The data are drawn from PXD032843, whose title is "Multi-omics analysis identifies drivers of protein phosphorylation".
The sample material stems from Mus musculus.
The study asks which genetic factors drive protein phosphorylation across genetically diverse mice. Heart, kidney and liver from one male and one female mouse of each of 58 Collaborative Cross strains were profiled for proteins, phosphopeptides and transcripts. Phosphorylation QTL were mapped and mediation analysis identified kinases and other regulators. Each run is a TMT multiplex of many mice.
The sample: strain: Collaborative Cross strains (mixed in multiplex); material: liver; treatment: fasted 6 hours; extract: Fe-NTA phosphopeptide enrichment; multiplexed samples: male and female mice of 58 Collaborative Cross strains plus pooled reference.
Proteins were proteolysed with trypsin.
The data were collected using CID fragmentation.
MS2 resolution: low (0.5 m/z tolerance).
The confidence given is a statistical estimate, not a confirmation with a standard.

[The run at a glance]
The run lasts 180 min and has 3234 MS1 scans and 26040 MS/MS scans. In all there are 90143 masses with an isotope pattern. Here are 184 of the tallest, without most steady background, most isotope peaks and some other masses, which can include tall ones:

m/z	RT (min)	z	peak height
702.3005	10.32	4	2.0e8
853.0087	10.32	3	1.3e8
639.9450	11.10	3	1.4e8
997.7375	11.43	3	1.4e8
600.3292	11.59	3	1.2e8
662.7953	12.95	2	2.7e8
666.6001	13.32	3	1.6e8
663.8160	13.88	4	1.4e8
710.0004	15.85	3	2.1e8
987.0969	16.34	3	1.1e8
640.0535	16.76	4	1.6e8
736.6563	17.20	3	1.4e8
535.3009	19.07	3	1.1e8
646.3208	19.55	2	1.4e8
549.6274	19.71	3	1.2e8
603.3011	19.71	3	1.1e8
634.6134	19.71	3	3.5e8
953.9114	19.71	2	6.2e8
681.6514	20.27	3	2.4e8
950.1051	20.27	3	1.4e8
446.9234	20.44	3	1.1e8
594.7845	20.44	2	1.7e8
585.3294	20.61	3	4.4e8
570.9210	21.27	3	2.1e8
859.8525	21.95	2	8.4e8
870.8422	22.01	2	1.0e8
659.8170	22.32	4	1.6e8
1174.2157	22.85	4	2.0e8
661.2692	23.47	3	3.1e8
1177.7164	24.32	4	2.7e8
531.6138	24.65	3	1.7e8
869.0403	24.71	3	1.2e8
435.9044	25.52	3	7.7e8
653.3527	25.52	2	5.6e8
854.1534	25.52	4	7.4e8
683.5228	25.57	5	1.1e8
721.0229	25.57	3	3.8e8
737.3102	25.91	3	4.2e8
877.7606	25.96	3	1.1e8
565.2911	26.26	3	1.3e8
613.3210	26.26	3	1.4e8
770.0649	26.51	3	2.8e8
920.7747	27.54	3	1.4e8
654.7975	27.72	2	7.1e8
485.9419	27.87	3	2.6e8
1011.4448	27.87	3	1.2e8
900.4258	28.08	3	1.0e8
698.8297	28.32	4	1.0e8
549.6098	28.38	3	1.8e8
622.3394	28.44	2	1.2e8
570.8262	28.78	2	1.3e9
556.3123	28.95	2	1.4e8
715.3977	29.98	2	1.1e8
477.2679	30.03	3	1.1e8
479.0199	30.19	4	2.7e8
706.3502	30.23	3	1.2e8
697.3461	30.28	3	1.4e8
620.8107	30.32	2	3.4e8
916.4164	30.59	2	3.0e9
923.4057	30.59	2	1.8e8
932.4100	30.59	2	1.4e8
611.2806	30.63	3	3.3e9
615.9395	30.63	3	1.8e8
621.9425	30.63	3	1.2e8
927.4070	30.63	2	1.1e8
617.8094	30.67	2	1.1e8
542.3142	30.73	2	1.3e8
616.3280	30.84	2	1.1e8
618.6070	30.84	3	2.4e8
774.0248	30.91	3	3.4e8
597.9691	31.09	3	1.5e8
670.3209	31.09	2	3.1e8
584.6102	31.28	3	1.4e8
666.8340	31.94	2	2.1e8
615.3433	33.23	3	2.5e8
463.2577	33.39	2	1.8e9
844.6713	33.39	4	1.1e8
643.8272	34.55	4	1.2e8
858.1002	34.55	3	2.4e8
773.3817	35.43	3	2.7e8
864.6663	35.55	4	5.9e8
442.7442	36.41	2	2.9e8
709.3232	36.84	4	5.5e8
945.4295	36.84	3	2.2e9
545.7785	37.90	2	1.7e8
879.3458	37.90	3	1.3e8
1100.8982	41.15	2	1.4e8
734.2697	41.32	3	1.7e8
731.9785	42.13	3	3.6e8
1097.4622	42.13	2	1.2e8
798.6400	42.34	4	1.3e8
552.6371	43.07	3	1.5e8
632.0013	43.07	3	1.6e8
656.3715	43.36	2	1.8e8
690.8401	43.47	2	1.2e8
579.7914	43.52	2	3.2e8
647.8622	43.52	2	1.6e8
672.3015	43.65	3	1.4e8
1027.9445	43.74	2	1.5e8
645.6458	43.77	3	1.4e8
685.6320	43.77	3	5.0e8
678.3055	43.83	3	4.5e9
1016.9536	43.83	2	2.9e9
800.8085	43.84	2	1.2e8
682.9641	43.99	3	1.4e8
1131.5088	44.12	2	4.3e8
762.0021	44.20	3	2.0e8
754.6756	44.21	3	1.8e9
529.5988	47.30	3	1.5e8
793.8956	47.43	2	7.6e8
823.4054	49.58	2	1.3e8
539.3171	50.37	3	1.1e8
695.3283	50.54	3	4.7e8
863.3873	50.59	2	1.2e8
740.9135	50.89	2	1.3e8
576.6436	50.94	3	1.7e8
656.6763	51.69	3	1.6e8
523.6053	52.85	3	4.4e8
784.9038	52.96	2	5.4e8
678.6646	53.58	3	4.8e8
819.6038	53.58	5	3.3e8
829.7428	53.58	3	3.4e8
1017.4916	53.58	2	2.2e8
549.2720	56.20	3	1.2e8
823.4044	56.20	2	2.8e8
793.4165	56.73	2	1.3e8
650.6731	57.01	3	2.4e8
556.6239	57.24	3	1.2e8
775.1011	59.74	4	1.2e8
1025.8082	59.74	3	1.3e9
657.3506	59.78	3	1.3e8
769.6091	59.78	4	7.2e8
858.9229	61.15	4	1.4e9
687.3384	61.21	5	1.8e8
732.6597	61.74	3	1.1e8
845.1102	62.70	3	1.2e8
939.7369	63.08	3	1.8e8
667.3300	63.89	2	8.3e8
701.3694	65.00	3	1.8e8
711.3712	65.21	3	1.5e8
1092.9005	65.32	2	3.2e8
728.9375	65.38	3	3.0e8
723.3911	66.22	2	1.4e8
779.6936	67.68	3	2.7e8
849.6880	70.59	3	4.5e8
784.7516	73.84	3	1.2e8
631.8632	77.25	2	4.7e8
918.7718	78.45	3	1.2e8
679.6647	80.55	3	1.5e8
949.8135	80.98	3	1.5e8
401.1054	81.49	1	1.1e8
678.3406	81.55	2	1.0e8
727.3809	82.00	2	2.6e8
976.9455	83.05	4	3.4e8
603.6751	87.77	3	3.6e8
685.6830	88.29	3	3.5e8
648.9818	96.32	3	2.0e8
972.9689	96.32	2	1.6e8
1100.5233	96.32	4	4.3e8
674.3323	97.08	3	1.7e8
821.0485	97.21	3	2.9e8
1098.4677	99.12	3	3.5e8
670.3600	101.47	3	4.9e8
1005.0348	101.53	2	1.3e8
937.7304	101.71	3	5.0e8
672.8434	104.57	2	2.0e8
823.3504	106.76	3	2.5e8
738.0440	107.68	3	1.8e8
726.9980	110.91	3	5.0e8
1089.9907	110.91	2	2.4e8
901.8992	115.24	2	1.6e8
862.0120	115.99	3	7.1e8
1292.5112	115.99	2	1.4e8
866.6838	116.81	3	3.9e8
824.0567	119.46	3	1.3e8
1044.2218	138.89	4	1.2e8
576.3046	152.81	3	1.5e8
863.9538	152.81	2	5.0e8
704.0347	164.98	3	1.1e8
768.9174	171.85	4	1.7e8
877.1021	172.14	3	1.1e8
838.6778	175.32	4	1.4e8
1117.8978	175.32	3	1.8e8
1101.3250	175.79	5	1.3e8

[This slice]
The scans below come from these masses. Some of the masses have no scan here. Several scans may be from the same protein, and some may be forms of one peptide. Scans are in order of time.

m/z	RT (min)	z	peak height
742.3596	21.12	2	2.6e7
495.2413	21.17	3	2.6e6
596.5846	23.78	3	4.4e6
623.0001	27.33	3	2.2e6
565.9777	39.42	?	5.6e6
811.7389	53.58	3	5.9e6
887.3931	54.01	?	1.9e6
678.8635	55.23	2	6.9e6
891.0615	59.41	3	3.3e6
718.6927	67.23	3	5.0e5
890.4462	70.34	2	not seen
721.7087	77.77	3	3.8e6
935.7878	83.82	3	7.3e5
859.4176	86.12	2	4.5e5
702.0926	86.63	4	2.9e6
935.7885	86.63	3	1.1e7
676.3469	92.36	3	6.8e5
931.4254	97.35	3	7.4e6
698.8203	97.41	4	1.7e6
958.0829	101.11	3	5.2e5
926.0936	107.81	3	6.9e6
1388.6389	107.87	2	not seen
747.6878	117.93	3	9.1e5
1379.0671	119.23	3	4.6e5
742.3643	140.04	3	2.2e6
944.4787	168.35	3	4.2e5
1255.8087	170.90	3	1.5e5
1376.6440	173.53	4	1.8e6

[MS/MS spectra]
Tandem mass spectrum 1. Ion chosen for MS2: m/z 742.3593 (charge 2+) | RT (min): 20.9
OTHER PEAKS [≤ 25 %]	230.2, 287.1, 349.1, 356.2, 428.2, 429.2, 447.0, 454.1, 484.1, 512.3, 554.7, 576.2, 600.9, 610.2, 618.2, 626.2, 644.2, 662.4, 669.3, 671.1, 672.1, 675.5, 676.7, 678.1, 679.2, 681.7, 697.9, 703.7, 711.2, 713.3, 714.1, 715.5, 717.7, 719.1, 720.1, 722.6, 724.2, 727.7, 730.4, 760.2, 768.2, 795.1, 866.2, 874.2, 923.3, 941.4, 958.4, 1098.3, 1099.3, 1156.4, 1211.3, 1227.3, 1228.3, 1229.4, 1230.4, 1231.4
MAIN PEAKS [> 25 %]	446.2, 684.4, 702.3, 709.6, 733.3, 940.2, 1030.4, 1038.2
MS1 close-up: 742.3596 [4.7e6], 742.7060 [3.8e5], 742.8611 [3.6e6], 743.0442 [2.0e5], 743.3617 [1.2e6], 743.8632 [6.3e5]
Top candidate: (tmt)-GS(ph)GVNAAGDGTIR (confidence 99%)
Protein: Protein-glutamine gamma-glutamyltransferase K (Tgm1, Q9JLF6)
Peak identities: b1 287.1; b2-H3PO4 356.2; y4-H2O 428.2; y4 446.2; y4 M+1 447.0; b2 454.1; b4-H3PO4 512.3; b4 610.2; y6 618.2; b5-H3PO4 626.2; b5 724.2; precursor-H2O^2 733.3; b7-H3PO4 768.2; b7 866.2; y9 874.2; b8 923.3; b9-H3PO4 940.2; b9-H3PO4 M+1 941.4; y11 1030.4; b9 1038.2

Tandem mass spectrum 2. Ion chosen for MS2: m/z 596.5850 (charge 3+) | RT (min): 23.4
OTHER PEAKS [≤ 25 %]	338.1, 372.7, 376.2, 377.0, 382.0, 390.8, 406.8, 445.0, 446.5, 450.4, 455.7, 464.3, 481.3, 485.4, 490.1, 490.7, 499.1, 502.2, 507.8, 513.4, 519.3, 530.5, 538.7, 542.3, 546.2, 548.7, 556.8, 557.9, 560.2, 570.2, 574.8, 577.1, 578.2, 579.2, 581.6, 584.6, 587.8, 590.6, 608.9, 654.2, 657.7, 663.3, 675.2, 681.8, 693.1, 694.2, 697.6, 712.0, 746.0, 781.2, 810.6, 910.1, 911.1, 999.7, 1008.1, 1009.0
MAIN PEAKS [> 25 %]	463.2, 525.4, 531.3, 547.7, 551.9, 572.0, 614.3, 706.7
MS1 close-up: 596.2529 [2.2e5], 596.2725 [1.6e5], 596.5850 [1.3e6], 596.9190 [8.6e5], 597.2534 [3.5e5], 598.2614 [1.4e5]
Top candidate: (tmt)-S(ph)LSDS(ph)ESDDSK(tmt) (confidence 55%) or (tmt)-S(ph)LS(ph)DSESDDSK(tmt) (confidence 15%) or (tmt)-S(ph)LSDSES(ph)DDSK(tmt) (confidence 15%) or (tmt)-SLS(ph)DS(ph)ESDDSK(tmt) (confidence 10%)
Protein: Chromobox protein homolog 3 (Cbx3, P23198)
Peak identities, assuming the first: y1 376.2; y1 M+1 377.0; y5^2 390.8; b6-H3PO4^2 or y6^2 455.7; y2 463.2; y2 M+1 464.3; b3-H3PO4 or b7-H3PO4^2 499.1; y7^2 538.7; y8-H3PO4^2 or b7^2 547.7; b8-H3PO4^2 556.8; y3-H2O 560.2; y3 578.2; b4-H3PO4 or b9-H3PO4^2 614.3; b10-H3PO4^2 657.7; y4 693.1; b10^2 706.7; b5-H3PO4 781.2

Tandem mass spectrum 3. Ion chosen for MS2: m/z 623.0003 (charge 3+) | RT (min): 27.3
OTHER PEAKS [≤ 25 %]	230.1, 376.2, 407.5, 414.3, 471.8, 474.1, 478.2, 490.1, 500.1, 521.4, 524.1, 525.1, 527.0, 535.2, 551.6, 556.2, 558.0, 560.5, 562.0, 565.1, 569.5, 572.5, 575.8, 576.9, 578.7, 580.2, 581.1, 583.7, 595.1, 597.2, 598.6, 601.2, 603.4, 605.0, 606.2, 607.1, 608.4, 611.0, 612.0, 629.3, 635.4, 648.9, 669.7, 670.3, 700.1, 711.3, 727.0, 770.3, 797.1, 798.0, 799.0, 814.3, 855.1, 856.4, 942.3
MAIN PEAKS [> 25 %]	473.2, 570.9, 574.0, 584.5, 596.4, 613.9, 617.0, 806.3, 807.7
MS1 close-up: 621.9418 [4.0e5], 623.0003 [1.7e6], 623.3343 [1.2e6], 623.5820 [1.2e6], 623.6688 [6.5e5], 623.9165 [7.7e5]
Top candidate: (tmt)-S(ph)NSEANQVVRPK(tmt) (confidence 70%) or (tmt)-SNS(ph)EANQVVRPK(tmt) (confidence 30%)
Protein: E3 ubiquitin-protein ligase UBR3 (Ubr3, Q5U430)
Peak identities, assuming the first: y1 376.2; b7-H3PO4^2 471.8; y2 473.2; y2 M+1 474.1; y6^2 478.2; b3-H3PO4 500.1; y7^2 535.2; y8^2 or b9-H3PO4^2 570.9; b3-H2O 580.2; precursor-H2O^3 617.0; y3 629.3; y9^2 635.4; b10-H3PO4^2 648.9; b5-H3PO4 700.1; y4-NH3 711.3; b4 or y11-H2O^2 727.0; b5 798.0; b5 M+1 799.0; b6-H3PO4 814.3; b7-H3PO4 942.3

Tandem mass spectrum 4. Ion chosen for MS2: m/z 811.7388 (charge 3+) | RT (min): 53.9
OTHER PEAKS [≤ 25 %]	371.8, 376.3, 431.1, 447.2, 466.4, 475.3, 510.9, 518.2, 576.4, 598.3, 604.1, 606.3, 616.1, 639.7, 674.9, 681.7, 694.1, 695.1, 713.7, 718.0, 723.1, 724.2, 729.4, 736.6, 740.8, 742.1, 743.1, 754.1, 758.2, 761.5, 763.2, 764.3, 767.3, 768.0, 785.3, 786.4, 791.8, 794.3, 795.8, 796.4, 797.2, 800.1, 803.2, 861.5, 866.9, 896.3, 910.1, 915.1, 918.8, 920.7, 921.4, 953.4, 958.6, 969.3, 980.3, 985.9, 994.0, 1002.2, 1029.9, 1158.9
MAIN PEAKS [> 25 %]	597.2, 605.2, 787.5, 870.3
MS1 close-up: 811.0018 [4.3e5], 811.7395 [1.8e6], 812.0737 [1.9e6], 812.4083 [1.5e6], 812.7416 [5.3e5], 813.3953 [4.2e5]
Top candidate: (tmt)-SNPSPPS(ph)AAMGSAVQHSAAK(tmt) (confidence 60%) or (tmt)-SNPS(ph)PPSAAMGSAVQHSAAK(tmt) (confidence 30%) or (tmt)-SNPSPPSAAMGS(ph)AVQHSAAK(tmt) (confidence 5%)
Protein: Nuclear pore complex protein Nup214 (Nup214, Q80U93)
Peak identities, assuming the first: y1 376.3; b2 431.1; y2 447.2; b8-H3PO4^2 475.3; y3 518.2; b4-H2O 597.2; y4 605.2; y4 M+1 606.3; y13^2 729.4; y5 742.1; y15^2 861.5; y6 870.3; y17^2 953.4; b19-H3PO4^2 980.3; y18^2 1002.2

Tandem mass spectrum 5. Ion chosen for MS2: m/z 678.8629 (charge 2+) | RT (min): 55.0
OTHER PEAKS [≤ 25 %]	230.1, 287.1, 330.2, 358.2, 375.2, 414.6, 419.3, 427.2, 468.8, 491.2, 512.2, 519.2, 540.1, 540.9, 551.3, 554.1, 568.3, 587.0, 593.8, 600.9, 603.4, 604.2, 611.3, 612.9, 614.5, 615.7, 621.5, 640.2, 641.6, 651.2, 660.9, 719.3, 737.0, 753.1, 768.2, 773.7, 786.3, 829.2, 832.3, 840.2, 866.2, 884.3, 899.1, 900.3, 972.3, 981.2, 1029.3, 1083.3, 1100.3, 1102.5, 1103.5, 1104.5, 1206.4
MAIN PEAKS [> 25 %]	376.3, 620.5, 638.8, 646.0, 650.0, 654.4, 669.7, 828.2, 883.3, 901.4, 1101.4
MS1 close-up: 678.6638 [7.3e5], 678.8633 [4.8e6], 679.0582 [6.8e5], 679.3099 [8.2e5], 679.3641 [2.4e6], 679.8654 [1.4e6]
Top candidate: (tmt)-GAS(ph)IVEDK(tmt) (confidence 99%)
Protein: Glutamate dehydrogenase 1, mitochondrial (Glud1, P26443)
Peak identities: b1 287.1; a2 330.2; b2 or y1-H2O 358.2; y1 376.3; b3-H3PO4 427.2; y2 491.2; b4-H3PO4 540.1; y3 620.5; y3 M+1 621.5; precursor-H2O^2 669.7; y4 or b5-H2O 719.3; b6-H3PO4 768.2; y5 832.3; b6 866.2; b7-H3PO4 883.3; b7-H3PO4 M+1 884.3; y6-H3PO4 901.4; y7-H3PO4 972.3; b7 981.2

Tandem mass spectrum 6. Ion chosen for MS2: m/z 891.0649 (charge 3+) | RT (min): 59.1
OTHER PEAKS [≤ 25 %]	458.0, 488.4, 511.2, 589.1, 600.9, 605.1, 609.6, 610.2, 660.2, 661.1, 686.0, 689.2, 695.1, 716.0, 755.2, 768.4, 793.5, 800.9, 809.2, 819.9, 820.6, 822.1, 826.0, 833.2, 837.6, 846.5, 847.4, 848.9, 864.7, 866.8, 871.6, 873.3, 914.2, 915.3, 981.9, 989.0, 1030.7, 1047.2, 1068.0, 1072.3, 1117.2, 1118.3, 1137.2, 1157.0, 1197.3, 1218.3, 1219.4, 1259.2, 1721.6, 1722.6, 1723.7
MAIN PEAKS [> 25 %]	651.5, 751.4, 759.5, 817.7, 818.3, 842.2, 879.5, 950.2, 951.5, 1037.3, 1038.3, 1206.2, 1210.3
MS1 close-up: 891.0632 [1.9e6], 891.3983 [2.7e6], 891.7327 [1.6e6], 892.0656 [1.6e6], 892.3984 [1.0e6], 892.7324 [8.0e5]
Top candidate: (tmt)-ENDEEEAATTSEVSPPS(ph)PMVSR (confidence 85%)
Protein: M.musculus p12 GAG gene homologue (Q61590)
Peak identities: y5 589.1; a4 689.2; y7-H3PO4 755.2; b12-H2O^2 759.5; b12^2 768.4; b13^2 817.7; y16^2 848.9; y8 950.2; y9 1037.3; b8 1117.2; b8 M+1 1118.3; y21^2 1157.0; b9 1218.3; b9 M+1 1219.4; b14 1721.6; b14 M+1 1722.6

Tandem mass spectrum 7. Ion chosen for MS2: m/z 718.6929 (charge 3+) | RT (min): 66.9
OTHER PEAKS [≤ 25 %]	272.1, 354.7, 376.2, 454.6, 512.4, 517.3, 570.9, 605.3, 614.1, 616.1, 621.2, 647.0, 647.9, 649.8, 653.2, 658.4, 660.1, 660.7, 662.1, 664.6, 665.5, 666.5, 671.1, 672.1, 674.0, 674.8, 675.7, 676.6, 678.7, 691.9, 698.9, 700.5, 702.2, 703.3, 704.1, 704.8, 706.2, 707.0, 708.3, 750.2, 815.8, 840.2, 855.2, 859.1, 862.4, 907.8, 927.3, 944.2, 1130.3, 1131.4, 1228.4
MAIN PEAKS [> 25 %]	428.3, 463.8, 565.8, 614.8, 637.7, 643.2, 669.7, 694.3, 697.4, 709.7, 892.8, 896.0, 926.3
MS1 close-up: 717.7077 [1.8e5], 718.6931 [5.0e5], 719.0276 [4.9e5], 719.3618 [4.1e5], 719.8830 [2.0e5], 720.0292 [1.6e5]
Top candidate: (tmt)-LLDHM(ox)APPPVAEQAS(ph)PR (confidence 99%)
Protein: Protein sprouty homolog 4 (Spry4, Q9WTP2)
Peak identities: y2 272.1; b4^2 354.7; a2 or b5^2 428.3; b6^2 463.8; b7^2 512.4; y10-H3PO4^2 517.3; y11-H3PO4^2 or y10^2 565.8; y11^2 614.8; b11^2 694.3; b4 708.3; b5 855.2; b15-H3PO4^2 892.8; b6 926.3; b6 M+1 927.3; y11-H3PO4 1130.3; y10 1131.4; y11 1228.4

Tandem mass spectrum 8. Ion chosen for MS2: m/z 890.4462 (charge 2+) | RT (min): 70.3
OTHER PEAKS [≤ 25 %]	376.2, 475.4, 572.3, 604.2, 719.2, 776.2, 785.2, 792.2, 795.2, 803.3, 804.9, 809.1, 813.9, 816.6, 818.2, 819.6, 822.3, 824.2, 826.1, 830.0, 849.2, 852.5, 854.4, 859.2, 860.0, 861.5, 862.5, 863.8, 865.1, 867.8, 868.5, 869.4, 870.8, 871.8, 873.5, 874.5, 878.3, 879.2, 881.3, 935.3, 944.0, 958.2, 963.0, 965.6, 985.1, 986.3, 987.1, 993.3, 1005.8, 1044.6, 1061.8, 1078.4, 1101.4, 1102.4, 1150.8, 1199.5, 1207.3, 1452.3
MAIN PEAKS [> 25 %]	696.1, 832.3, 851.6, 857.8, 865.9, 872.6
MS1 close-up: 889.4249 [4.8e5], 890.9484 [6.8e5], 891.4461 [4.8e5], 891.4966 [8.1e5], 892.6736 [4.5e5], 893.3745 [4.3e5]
Top candidate: (tmt)-YSTDVS(ph)VDEVK(tmt) (confidence 95%)
Protein: Glutamate dehydrogenase 1, mitochondrial (Glud1, P26443)
Peak identities: y1 376.2; y2 475.4; y3 604.2; b4 696.1; y4 719.2; b5 795.2; y5 818.2; precursor-H2O^2 881.3; y7-H3PO4 986.3; y7-H3PO4 M+1 987.1; b8-H3PO4 1078.4; y8-H3PO4 1101.4; y8-H3PO4 M+1 1102.4; y8 1199.5; b9-H3PO4 1207.3

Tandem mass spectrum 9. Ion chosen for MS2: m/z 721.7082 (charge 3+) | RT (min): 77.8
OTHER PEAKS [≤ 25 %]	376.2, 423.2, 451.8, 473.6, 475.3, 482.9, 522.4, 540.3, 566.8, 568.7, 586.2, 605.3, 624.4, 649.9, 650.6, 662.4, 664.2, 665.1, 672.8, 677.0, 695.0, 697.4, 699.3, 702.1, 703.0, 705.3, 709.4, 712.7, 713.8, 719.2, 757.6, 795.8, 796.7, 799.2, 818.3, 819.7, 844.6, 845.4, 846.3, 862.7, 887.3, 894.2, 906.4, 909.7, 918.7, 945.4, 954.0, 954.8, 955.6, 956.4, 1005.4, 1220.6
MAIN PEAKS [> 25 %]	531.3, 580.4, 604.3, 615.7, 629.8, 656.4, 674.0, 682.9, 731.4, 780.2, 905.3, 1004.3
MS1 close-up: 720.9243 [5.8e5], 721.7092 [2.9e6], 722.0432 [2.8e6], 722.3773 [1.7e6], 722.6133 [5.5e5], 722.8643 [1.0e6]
Against scan 8, the neutral mass is about 383.22 Da heavier. The peaks in common include scan 8's y1, y2, y3, y4 and y5.
Top candidate: (tmt)-GGIRYS(ph)TDVSVDEVK(tmt) (confidence 85%) or (tmt)-GGIRYST(ph)DVSVDEVK(tmt) (confidence 15%)
Protein: Glutamate dehydrogenase 1, mitochondrial (Glud1, P26443)
Peak identities, assuming the first: y1 376.2; b6-H3PO4^2 423.2; b7-H3PO4^2 473.6; y2 475.3; b8-H3PO4^2 531.3; b8^2 580.4; y3-H2O 586.2; y3 604.3; y3 M+1 605.3; b10-H3PO4^2 624.4; b9^2 629.8; b10-H2O^2 664.2; b11-H3PO4^2 674.0; y4 719.2; b12-H3PO4^2 731.4; b12^2 780.2; b13-H3PO4^2 795.8; y5 818.3; y6-H2O 887.3; b14^2 894.2; y6 905.3; y6 M+1 906.4; y7 1004.3; y7 M+1 1005.4; y9 1220.6

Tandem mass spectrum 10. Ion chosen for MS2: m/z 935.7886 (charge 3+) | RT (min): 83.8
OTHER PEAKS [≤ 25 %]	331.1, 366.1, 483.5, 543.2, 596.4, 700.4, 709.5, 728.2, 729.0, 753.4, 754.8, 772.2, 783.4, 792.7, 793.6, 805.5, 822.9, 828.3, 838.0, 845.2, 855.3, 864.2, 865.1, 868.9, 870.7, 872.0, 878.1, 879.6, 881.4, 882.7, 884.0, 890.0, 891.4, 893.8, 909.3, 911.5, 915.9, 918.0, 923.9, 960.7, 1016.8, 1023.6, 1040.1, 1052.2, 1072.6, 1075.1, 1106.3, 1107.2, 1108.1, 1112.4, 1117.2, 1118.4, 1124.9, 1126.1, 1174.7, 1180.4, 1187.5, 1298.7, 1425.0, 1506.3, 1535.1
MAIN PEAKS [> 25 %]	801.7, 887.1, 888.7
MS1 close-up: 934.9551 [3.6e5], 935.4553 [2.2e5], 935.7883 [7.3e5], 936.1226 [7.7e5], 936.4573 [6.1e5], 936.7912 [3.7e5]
Top candidate: (tmt)-SPWQPPTT(ph)PSPEPEPVPEPDRR (confidence 45%) or (tmt)-SPWQPPTTPS(ph)PEPEPVPEPDRR (confidence 40%)
Protein: a variant or close relative of Protein-glutamine gamma-glutamyltransferase K (Tgm1, Q9JLF6)
Peak identities, assuming the first: y2 331.1; y8^2 483.5; y4 543.2; y10^2 596.4; y12^2 709.5; b4 728.2; y14^2 801.7; b14-H3PO4^2 872.0; b7 1023.6

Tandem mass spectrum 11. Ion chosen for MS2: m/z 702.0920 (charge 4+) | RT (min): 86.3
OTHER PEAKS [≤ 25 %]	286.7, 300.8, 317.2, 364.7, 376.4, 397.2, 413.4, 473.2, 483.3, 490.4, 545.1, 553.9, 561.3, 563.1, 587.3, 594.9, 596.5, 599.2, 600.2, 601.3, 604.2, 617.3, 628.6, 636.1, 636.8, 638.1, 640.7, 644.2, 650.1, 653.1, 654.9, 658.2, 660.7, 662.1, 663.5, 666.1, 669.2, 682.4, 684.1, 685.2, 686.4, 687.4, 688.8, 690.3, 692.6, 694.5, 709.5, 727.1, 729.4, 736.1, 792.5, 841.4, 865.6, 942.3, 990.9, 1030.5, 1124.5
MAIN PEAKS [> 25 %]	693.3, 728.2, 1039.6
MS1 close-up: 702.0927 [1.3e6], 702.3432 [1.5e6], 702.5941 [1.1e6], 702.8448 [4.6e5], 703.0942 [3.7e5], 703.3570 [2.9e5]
Top candidate: (tmt)-SPWQPPTTPS(ph)PEPEPVPEPDRR (confidence 95%)
Protein: a variant or close relative of Protein-glutamine gamma-glutamyltransferase K (Tgm1, Q9JLF6)
Peak identities: y8^2 483.3; y14^3 561.3; y10^2 596.5; b3 600.2; b3 M+1 601.3; y11^2 660.7; y18-H2O^3 687.4; y18^3 693.3; y12^2 709.5; b4 728.2; y14^2 841.4; y17^2 990.9; y18-H2O^2 1030.5; y18^2 1039.6; b8 1124.5

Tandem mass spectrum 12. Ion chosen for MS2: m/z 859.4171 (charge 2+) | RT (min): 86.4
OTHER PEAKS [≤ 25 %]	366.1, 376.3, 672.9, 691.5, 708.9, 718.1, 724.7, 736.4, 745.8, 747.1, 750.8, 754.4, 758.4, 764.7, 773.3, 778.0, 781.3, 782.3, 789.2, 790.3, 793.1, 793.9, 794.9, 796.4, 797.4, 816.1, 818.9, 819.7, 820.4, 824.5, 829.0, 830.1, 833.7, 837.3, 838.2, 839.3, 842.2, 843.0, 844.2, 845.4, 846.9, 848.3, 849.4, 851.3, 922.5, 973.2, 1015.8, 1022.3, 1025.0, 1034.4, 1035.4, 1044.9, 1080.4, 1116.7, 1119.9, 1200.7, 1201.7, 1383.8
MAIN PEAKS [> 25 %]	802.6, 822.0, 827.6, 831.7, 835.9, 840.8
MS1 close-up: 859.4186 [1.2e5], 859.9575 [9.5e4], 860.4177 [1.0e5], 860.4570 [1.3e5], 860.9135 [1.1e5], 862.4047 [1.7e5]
Top candidate: no confident match

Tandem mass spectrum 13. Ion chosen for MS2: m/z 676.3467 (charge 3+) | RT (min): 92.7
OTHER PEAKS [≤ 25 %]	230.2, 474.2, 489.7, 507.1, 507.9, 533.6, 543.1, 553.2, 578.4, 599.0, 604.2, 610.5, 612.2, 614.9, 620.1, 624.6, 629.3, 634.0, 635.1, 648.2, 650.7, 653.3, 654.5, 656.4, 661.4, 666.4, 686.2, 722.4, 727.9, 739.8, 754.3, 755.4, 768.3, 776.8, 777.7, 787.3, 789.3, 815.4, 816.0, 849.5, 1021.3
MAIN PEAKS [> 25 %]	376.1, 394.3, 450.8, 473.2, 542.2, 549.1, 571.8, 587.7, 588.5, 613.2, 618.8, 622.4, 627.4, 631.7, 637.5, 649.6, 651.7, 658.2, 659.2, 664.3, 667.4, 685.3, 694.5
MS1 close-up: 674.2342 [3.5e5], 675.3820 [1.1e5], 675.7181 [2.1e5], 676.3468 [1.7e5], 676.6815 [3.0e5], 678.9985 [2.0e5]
Top candidate: (tmt)-GFDTHLLETGSPS(ph)K(tmt) (confidence 60%) or (tmt)-GFDTHLLETGS(ph)PSK(tmt) (confidence 35%)
Protein: Prolactin receptor (Prlr, G3UVW6)
Peak identities, assuming the first: y1 376.1; b5^2 or y6-H3PO4^2 394.3; b6^2 450.8; b3 549.1; b8^2 571.8; b9^2 622.4; y4-H3PO4 629.3; b11^2 694.5; y11^2 739.8; b13-H3PO4^2 777.7; b5 or y6-H3PO4 787.3

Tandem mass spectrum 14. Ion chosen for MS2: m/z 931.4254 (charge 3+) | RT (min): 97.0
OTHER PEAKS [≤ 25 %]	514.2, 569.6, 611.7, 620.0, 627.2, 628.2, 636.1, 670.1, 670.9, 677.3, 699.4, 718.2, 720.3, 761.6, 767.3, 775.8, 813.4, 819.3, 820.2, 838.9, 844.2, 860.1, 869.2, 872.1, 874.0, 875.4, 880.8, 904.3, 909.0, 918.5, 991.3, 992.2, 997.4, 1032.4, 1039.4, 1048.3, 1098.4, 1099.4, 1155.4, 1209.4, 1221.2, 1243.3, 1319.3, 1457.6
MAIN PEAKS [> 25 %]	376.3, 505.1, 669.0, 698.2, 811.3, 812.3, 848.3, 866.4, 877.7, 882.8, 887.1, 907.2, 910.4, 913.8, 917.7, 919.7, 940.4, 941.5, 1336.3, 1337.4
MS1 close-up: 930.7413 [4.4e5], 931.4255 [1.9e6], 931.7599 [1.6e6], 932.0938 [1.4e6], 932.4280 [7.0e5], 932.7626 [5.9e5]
Top candidate: (tmt)-NGILAIEGTGSDVDDDM(ox)S(ph)GDEK(tmt) (confidence 90%) or (tmt)-NGILAIEGTGS(ph)DVDDDM(ox)SGDEK(tmt) (confidence 5%)
Protein: Ubiquitin carboxyl-terminal hydrolase 9X (Usp9x, P70398)
Peak identities, assuming the first: y1 376.3; y2 505.1; b3 514.2; b4 627.2; y9^2 or y10-H3PO4^2 669.0; y4 677.3; b5 698.2; b5 M+1 699.4; y10^2 718.2; y11^2 775.8; b6 811.3; b6 M+1 812.3; y12^2 819.3; y5 844.2; y15-H3PO4^2 877.7; b7 940.4; y6 991.3; b8 997.4; y17^2 1048.3; b9 1098.4; b10 1155.4; y8 1221.2; y9-NH3 1319.3; y9 1336.3; y10-H3PO4 1337.4

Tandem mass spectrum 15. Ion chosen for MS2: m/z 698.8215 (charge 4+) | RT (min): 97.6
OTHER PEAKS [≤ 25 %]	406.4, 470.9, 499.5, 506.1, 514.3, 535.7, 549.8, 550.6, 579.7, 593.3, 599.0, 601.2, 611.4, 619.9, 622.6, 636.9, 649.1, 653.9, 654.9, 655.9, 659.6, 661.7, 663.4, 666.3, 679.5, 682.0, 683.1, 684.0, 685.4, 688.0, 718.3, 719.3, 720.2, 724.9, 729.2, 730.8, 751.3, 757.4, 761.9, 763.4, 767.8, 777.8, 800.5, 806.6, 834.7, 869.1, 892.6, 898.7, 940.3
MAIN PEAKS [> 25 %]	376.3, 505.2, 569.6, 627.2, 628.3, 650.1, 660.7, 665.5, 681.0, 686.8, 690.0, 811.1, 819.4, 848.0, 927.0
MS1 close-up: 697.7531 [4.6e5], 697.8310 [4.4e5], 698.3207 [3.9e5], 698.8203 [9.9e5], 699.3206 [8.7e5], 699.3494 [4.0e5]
Same neutral mass as scan 14, at another charge. The peaks in common include that scan's b3, b4, y1, y2 and y12^2.
Top candidate: (tmt)-NGILAIEGTGSDVDDDM(ox)S(ph)GDEK(tmt) (confidence 65%) or (tmt)-NGILAIEGTGS(ph)DVDDDM(ox)SGDEK(tmt) (confidence 25%) or (tmt)-NGILAIEGT(ph)GSDVDDDM(ox)SGDEK(tmt) (confidence 5%)
Protein: Ubiquitin carboxyl-terminal hydrolase 9X (Usp9x, P70398)
Peak identities, assuming the first: y1 376.3; y2 505.2; y2 M+1 506.1; b3 514.3; b4 627.2; y12^2 819.4; y13^2 848.0; y15^2 927.0

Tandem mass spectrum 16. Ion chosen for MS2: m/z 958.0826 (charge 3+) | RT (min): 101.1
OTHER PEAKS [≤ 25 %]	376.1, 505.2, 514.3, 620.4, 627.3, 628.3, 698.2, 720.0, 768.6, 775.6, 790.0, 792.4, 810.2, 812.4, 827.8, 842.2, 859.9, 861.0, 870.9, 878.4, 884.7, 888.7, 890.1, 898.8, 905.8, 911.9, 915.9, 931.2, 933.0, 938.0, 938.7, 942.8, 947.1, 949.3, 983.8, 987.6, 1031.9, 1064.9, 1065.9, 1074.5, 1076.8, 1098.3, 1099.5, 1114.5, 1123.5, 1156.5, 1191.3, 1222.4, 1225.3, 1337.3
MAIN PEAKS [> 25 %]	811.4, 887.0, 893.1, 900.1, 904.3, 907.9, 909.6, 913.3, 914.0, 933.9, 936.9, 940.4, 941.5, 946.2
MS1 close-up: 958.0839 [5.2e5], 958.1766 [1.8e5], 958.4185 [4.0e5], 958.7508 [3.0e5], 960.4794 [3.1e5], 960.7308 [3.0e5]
Against scan 14, the neutral mass is about 79.97 Da heavier. Shared peaks include scan 14's b3, b4, b5, b6, b7, y1, y2 and y11^2.
Top candidate: (tmt)-NGILAIEGTGS(ph)DVDDDM(ox)S(ph)GDEK(tmt) (confidence 65%) or (tmt)-NGILAIEGT(ph)GSDVDDDM(ox)S(ph)GDEK(tmt) (confidence 30%)
Protein: Ubiquitin carboxyl-terminal hydrolase 9X (Usp9x, P70398)
Peak identities, assuming the first: y1 376.1; y2 505.2; b3 514.3; b4 627.3; b5 698.2; b13-H3PO4^2 720.0; y11^2 775.6; y12-H3PO4^2 810.2; b6 811.4; b6 M+1 812.4; y14^2 938.7; b7 940.4; y18-H3PO4^2 1074.5; b18^2 1098.3; y18^2 1123.5

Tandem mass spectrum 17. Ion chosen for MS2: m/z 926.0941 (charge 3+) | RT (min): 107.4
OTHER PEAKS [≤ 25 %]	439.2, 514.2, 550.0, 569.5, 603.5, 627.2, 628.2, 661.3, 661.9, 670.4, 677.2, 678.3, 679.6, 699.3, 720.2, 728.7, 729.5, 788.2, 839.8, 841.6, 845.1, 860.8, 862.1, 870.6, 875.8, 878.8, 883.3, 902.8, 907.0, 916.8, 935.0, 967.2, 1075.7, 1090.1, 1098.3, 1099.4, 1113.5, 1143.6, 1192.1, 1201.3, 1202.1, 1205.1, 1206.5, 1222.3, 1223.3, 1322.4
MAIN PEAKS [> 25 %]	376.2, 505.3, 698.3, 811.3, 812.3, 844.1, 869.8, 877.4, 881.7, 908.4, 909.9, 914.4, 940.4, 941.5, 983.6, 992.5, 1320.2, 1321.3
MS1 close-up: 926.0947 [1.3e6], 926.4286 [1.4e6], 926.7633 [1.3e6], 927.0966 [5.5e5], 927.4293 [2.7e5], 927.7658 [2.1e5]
Against scan 14, the neutral mass is about 15.99 Da lighter. Shared peaks include that scan's b4, b5, b7, b9, y1, y2, y4 and y5. Moved by the same mass: that scan's y8 to 1205.1, y9 to 1320.2.
Top candidate: (tmt)-NGILAIEGTGSDVDDDMS(ph)GDEK(tmt) (confidence 99%)
Protein: Ubiquitin carboxyl-terminal hydrolase 9X (Usp9x, P70398)
Peak identities: y1 376.2; y6-H3PO4^2 439.2; y2 505.3; b3 514.2; b4 627.2; b12-H2O^2 or a5 670.4; y4 677.2; b12^2 679.6; b5 698.3; b5 M+1 699.3; b13^2 728.7; b6 or y12^2 811.3; y13^2 839.8; y5 844.1; y5 M+1 845.1; y15-H3PO4^2 869.8; b7 940.4; b7 M+1 941.5; y16^2 983.6; y18^2 1075.7; y7 1090.1; b9 1098.3; b21^2 1201.3; y8 1205.1; y9-H3PO4 1222.3; y9 1320.2; y10-H3PO4 1321.3; y10-H3PO4 M+1 1322.4

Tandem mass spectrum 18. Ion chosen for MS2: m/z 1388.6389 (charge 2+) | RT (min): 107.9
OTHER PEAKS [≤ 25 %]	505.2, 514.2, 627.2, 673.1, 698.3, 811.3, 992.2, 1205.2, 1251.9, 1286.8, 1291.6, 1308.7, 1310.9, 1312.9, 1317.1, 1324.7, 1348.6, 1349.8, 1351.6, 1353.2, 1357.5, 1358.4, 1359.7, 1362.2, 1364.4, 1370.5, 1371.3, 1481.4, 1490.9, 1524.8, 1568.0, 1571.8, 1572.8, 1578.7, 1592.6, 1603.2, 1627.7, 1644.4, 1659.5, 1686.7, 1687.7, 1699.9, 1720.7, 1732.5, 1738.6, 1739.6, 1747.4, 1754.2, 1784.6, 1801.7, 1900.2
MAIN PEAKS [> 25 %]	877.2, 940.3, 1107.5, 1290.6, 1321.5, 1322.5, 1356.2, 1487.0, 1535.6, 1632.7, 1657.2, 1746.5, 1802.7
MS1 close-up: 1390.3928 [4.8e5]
The same neutral mass as scan 17, at another charge and at about the same time. Recurring here: that scan's b3, b4, b5, b7, y2 and y8.
Top candidate: (tmt)-NGILAIEGTGSDVDDDMS(ph)GDEK(tmt) (confidence 90%)
Protein: Ubiquitin carboxyl-terminal hydrolase 9X (Usp9x, P70398)
Peak identities: y2 505.2; b3 514.2; b4 627.2; b5 698.3; b6 or y12^2 811.3; y6-H3PO4 877.2; b7 940.3; y8-H3PO4 1107.5; y8 1205.2; y10-H3PO4 1321.5; y10-H3PO4 M+1 1322.5; b12 1357.5; b12 M+1 1358.4; b14 1571.8; b14 M+1 1572.8; b15 1686.7; b15 M+1 1687.7; y15-H3PO4 1738.6; y15-H3PO4 M+1 1739.6; b16-NH3 1784.6; b16 1801.7; b16 M+1 1802.7

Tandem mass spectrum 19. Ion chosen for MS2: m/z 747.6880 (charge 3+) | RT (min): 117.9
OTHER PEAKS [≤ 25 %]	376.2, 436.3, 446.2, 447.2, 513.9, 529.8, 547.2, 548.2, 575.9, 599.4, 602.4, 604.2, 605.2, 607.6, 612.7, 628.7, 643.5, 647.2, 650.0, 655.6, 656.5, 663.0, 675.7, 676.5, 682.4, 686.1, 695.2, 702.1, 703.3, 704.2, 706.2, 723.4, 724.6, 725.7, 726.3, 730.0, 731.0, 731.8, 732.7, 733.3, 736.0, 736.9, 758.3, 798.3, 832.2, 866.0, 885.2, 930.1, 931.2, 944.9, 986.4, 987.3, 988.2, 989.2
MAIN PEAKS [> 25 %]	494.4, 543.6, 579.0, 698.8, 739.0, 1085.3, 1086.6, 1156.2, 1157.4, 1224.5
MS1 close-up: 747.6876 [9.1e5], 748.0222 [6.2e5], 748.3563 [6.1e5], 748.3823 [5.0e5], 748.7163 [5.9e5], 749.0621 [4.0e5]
Top candidate: (tmt)-GFIGPGIDVPAPDM(ox)S(ph)TGER (confidence 75%) or (tmt)-GFIGPGIDVPAPDM(ox)ST(ph)GER (confidence 25%)
Protein: Glutamate dehydrogenase 1, mitochondrial (Glud1, P26443)
Peak identities, assuming the first: b7^2 436.3; y8^2 494.4; y10-H3PO4^2 or y9^2 529.8; b9^2 543.6; b3 547.2; y10^2 579.0; b4 604.2; b4 M+1 605.2; y11^2 628.7; b6 758.3; b8 986.4; b8 M+1 987.3; y8 988.2; y8 M+1 989.2; b9 1085.3; y10 1156.2

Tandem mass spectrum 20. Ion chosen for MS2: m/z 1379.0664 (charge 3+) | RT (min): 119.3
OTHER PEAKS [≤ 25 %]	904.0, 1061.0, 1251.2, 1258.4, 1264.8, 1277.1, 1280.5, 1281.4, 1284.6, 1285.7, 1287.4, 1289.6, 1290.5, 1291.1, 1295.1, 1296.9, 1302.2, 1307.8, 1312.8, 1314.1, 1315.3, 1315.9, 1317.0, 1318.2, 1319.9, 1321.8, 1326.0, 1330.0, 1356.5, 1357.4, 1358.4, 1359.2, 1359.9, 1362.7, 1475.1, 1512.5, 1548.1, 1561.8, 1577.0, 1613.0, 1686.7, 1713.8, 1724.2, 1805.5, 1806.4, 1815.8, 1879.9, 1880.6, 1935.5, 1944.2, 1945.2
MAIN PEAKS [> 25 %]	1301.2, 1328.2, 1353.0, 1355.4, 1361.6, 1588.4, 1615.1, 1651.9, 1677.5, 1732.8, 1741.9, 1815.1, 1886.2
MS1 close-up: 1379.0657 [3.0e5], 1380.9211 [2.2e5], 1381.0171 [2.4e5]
Top candidate: unknown

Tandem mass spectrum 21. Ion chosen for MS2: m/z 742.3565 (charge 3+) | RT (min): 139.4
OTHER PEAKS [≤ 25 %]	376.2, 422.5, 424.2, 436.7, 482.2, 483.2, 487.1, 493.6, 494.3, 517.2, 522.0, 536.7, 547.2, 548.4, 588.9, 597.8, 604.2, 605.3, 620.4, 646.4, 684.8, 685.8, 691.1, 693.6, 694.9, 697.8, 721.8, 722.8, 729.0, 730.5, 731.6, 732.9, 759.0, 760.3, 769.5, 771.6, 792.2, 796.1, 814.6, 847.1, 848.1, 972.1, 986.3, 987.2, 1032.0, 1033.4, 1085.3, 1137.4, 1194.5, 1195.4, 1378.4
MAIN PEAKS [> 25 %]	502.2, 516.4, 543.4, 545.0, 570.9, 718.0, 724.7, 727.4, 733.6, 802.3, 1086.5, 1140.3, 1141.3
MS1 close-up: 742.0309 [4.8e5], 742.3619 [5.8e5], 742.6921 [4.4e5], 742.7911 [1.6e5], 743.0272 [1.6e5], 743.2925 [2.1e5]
Top candidate: (tmt)-GFIGPGIDVPAPDMS(ph)TGER (confidence 60%) or (tmt)-GFIGPGIDVPAPDMST(ph)GER (confidence 30%)
Protein: Glutamate dehydrogenase 1, mitochondrial (Glud1, P26443)
Peak identities, assuming the first: y9^2 522.0; b9^2 543.4; b3 547.2; y10^2 570.9; b4 604.2; y11^2 620.4; b13^2 733.6; y15-H2O^2 802.3; y8 972.1; b8 986.3; b9 1085.3; y10 1140.3; y10 M+1 1141.3

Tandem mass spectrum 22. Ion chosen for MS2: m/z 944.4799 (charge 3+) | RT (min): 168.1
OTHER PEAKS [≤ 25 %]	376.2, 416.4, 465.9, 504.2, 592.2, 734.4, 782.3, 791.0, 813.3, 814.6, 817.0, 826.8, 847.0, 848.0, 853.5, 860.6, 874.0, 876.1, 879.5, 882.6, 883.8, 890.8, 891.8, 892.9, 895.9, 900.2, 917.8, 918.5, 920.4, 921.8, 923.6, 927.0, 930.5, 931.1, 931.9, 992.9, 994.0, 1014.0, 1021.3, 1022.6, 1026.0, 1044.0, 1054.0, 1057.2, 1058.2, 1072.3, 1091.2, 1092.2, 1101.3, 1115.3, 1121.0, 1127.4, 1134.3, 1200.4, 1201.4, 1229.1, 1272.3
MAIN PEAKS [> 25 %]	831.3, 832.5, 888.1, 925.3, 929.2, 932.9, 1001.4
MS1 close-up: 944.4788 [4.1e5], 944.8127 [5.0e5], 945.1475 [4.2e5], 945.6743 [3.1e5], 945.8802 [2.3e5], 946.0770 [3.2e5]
Top candidate: (tmt)-VYEGS(ph)ILEADC(cam)DILIPAASEK(tmt) (confidence 85%)
Protein: Glutamate dehydrogenase 1, mitochondrial (Glud1, P26443)
Peak identities: y1 376.2; y6^2 416.4; y3 592.2; y5 734.4; b12-H3PO4^2 782.3; y6 or b12^2 831.3; b6-H3PO4 860.6; b13^2 888.1; b15^2 1001.4; y18-H3PO4^2 1057.2; b19-H3PO4^2 1115.3; b8 1200.4; b8 M+1 1201.4

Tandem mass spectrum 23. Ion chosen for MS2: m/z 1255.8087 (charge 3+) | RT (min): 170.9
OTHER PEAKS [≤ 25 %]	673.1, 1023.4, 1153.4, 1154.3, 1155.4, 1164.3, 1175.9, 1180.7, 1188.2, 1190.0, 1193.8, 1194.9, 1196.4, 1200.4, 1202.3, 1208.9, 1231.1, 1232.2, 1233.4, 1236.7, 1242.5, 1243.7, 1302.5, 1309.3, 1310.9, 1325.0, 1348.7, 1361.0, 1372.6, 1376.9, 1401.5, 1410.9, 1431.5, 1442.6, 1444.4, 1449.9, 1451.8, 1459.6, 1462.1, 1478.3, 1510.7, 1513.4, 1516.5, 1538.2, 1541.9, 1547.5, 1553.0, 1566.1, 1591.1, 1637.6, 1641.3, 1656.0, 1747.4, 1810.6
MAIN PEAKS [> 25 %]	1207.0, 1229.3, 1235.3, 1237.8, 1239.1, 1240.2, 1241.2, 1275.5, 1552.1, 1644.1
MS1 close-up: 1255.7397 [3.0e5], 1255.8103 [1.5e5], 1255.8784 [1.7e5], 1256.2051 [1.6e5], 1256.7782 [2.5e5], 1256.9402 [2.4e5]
Top candidate: no confident match

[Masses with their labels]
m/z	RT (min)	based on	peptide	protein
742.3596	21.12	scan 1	(tmt)-GS(ph)GVNAAGDGTIR	Tgm1
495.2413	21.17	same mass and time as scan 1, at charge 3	(tmt)-GS(ph)GVNAAGDGTIR	Tgm1
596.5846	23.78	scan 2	(tmt)-S(ph)LSDS(ph)ESDDSK(tmt) (site uncertain)	Cbx3
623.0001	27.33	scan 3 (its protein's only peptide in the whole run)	(tmt)-S(ph)NSEANQVVRPK(tmt) (site uncertain)	Ubr3 (rests on one peptide)
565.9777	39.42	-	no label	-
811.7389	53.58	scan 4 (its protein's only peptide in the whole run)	(tmt)-SNPSPPS(ph)AAMGSAVQHSAAK(tmt) (site uncertain)	Nup214 (rests on one peptide)
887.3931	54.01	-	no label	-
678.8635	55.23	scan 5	(tmt)-GAS(ph)IVEDK(tmt)	Glud1
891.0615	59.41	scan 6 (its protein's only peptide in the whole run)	(tmt)-ENDEEEAATTSEVSPPS(ph)PMVSR	M.musculus p12 GAG gene homologue (Q61590) (rests on one peptide)
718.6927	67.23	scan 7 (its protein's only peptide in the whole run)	(tmt)-LLDHM(ox)APPPVAEQAS(ph)PR	Spry4 (rests on one peptide)
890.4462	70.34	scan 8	(tmt)-YSTDVS(ph)VDEVK(tmt)	Glud1
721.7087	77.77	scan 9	(tmt)-GGIRYS(ph)TDVSVDEVK(tmt) (site uncertain)	Glud1
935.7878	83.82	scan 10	(tmt)-SPWQPPTT(ph)PSPEPEPVPEPDRR (site uncertain)	a variant or close relative of Tgm1
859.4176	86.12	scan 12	no label	-
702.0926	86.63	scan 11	(tmt)-SPWQPPTTPS(ph)PEPEPVPEPDRR	a variant or close relative of Tgm1
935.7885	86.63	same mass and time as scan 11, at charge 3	(tmt)-SPWQPPTTPS(ph)PEPEPVPEPDRR	a variant or close relative of Tgm1
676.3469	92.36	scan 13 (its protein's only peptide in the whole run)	(tmt)-GFDTHLLETGSPS(ph)K(tmt) (site uncertain)	Prlr (rests on one peptide)
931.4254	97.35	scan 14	(tmt)-NGILAIEGTGSDVDDDM(ox)S(ph)GDEK(tmt) (site uncertain)	Usp9x
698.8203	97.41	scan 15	(tmt)-NGILAIEGTGSDVDDDM(ox)S(ph)GDEK(tmt) (site uncertain)	Usp9x
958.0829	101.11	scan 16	(tmt)-NGILAIEGTGS(ph)DVDDDM(ox)S(ph)GDEK(tmt) (site uncertain)	Usp9x
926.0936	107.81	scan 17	(tmt)-NGILAIEGTGSDVDDDMS(ph)GDEK(tmt)	Usp9x
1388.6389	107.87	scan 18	(tmt)-NGILAIEGTGSDVDDDMS(ph)GDEK(tmt)	Usp9x
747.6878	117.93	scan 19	(tmt)-GFIGPGIDVPAPDM(ox)S(ph)TGER (site uncertain)	Glud1
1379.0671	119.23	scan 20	no label	-
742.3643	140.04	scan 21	(tmt)-GFIGPGIDVPAPDMS(ph)TGER (site uncertain)	Glud1
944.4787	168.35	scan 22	(tmt)-VYEGS(ph)ILEADC(cam)DILIPAASEK(tmt)	Glud1
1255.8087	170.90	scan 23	no label	-
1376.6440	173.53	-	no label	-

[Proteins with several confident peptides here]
- Scans 1, 10 and 11: 2 peptides of Protein-glutamine gamma-glutamyltransferase K (Tgm1, Q9JLF6) or of its close relatives.
- Scans 5, 8, 9, 19, 21 and 22: 5 peptides of Glutamate dehydrogenase 1, mitochondrial (Glud1, P26443). These scans cover residues 77-84, 148-162, 213-231 and 366-386 of its 558 residues.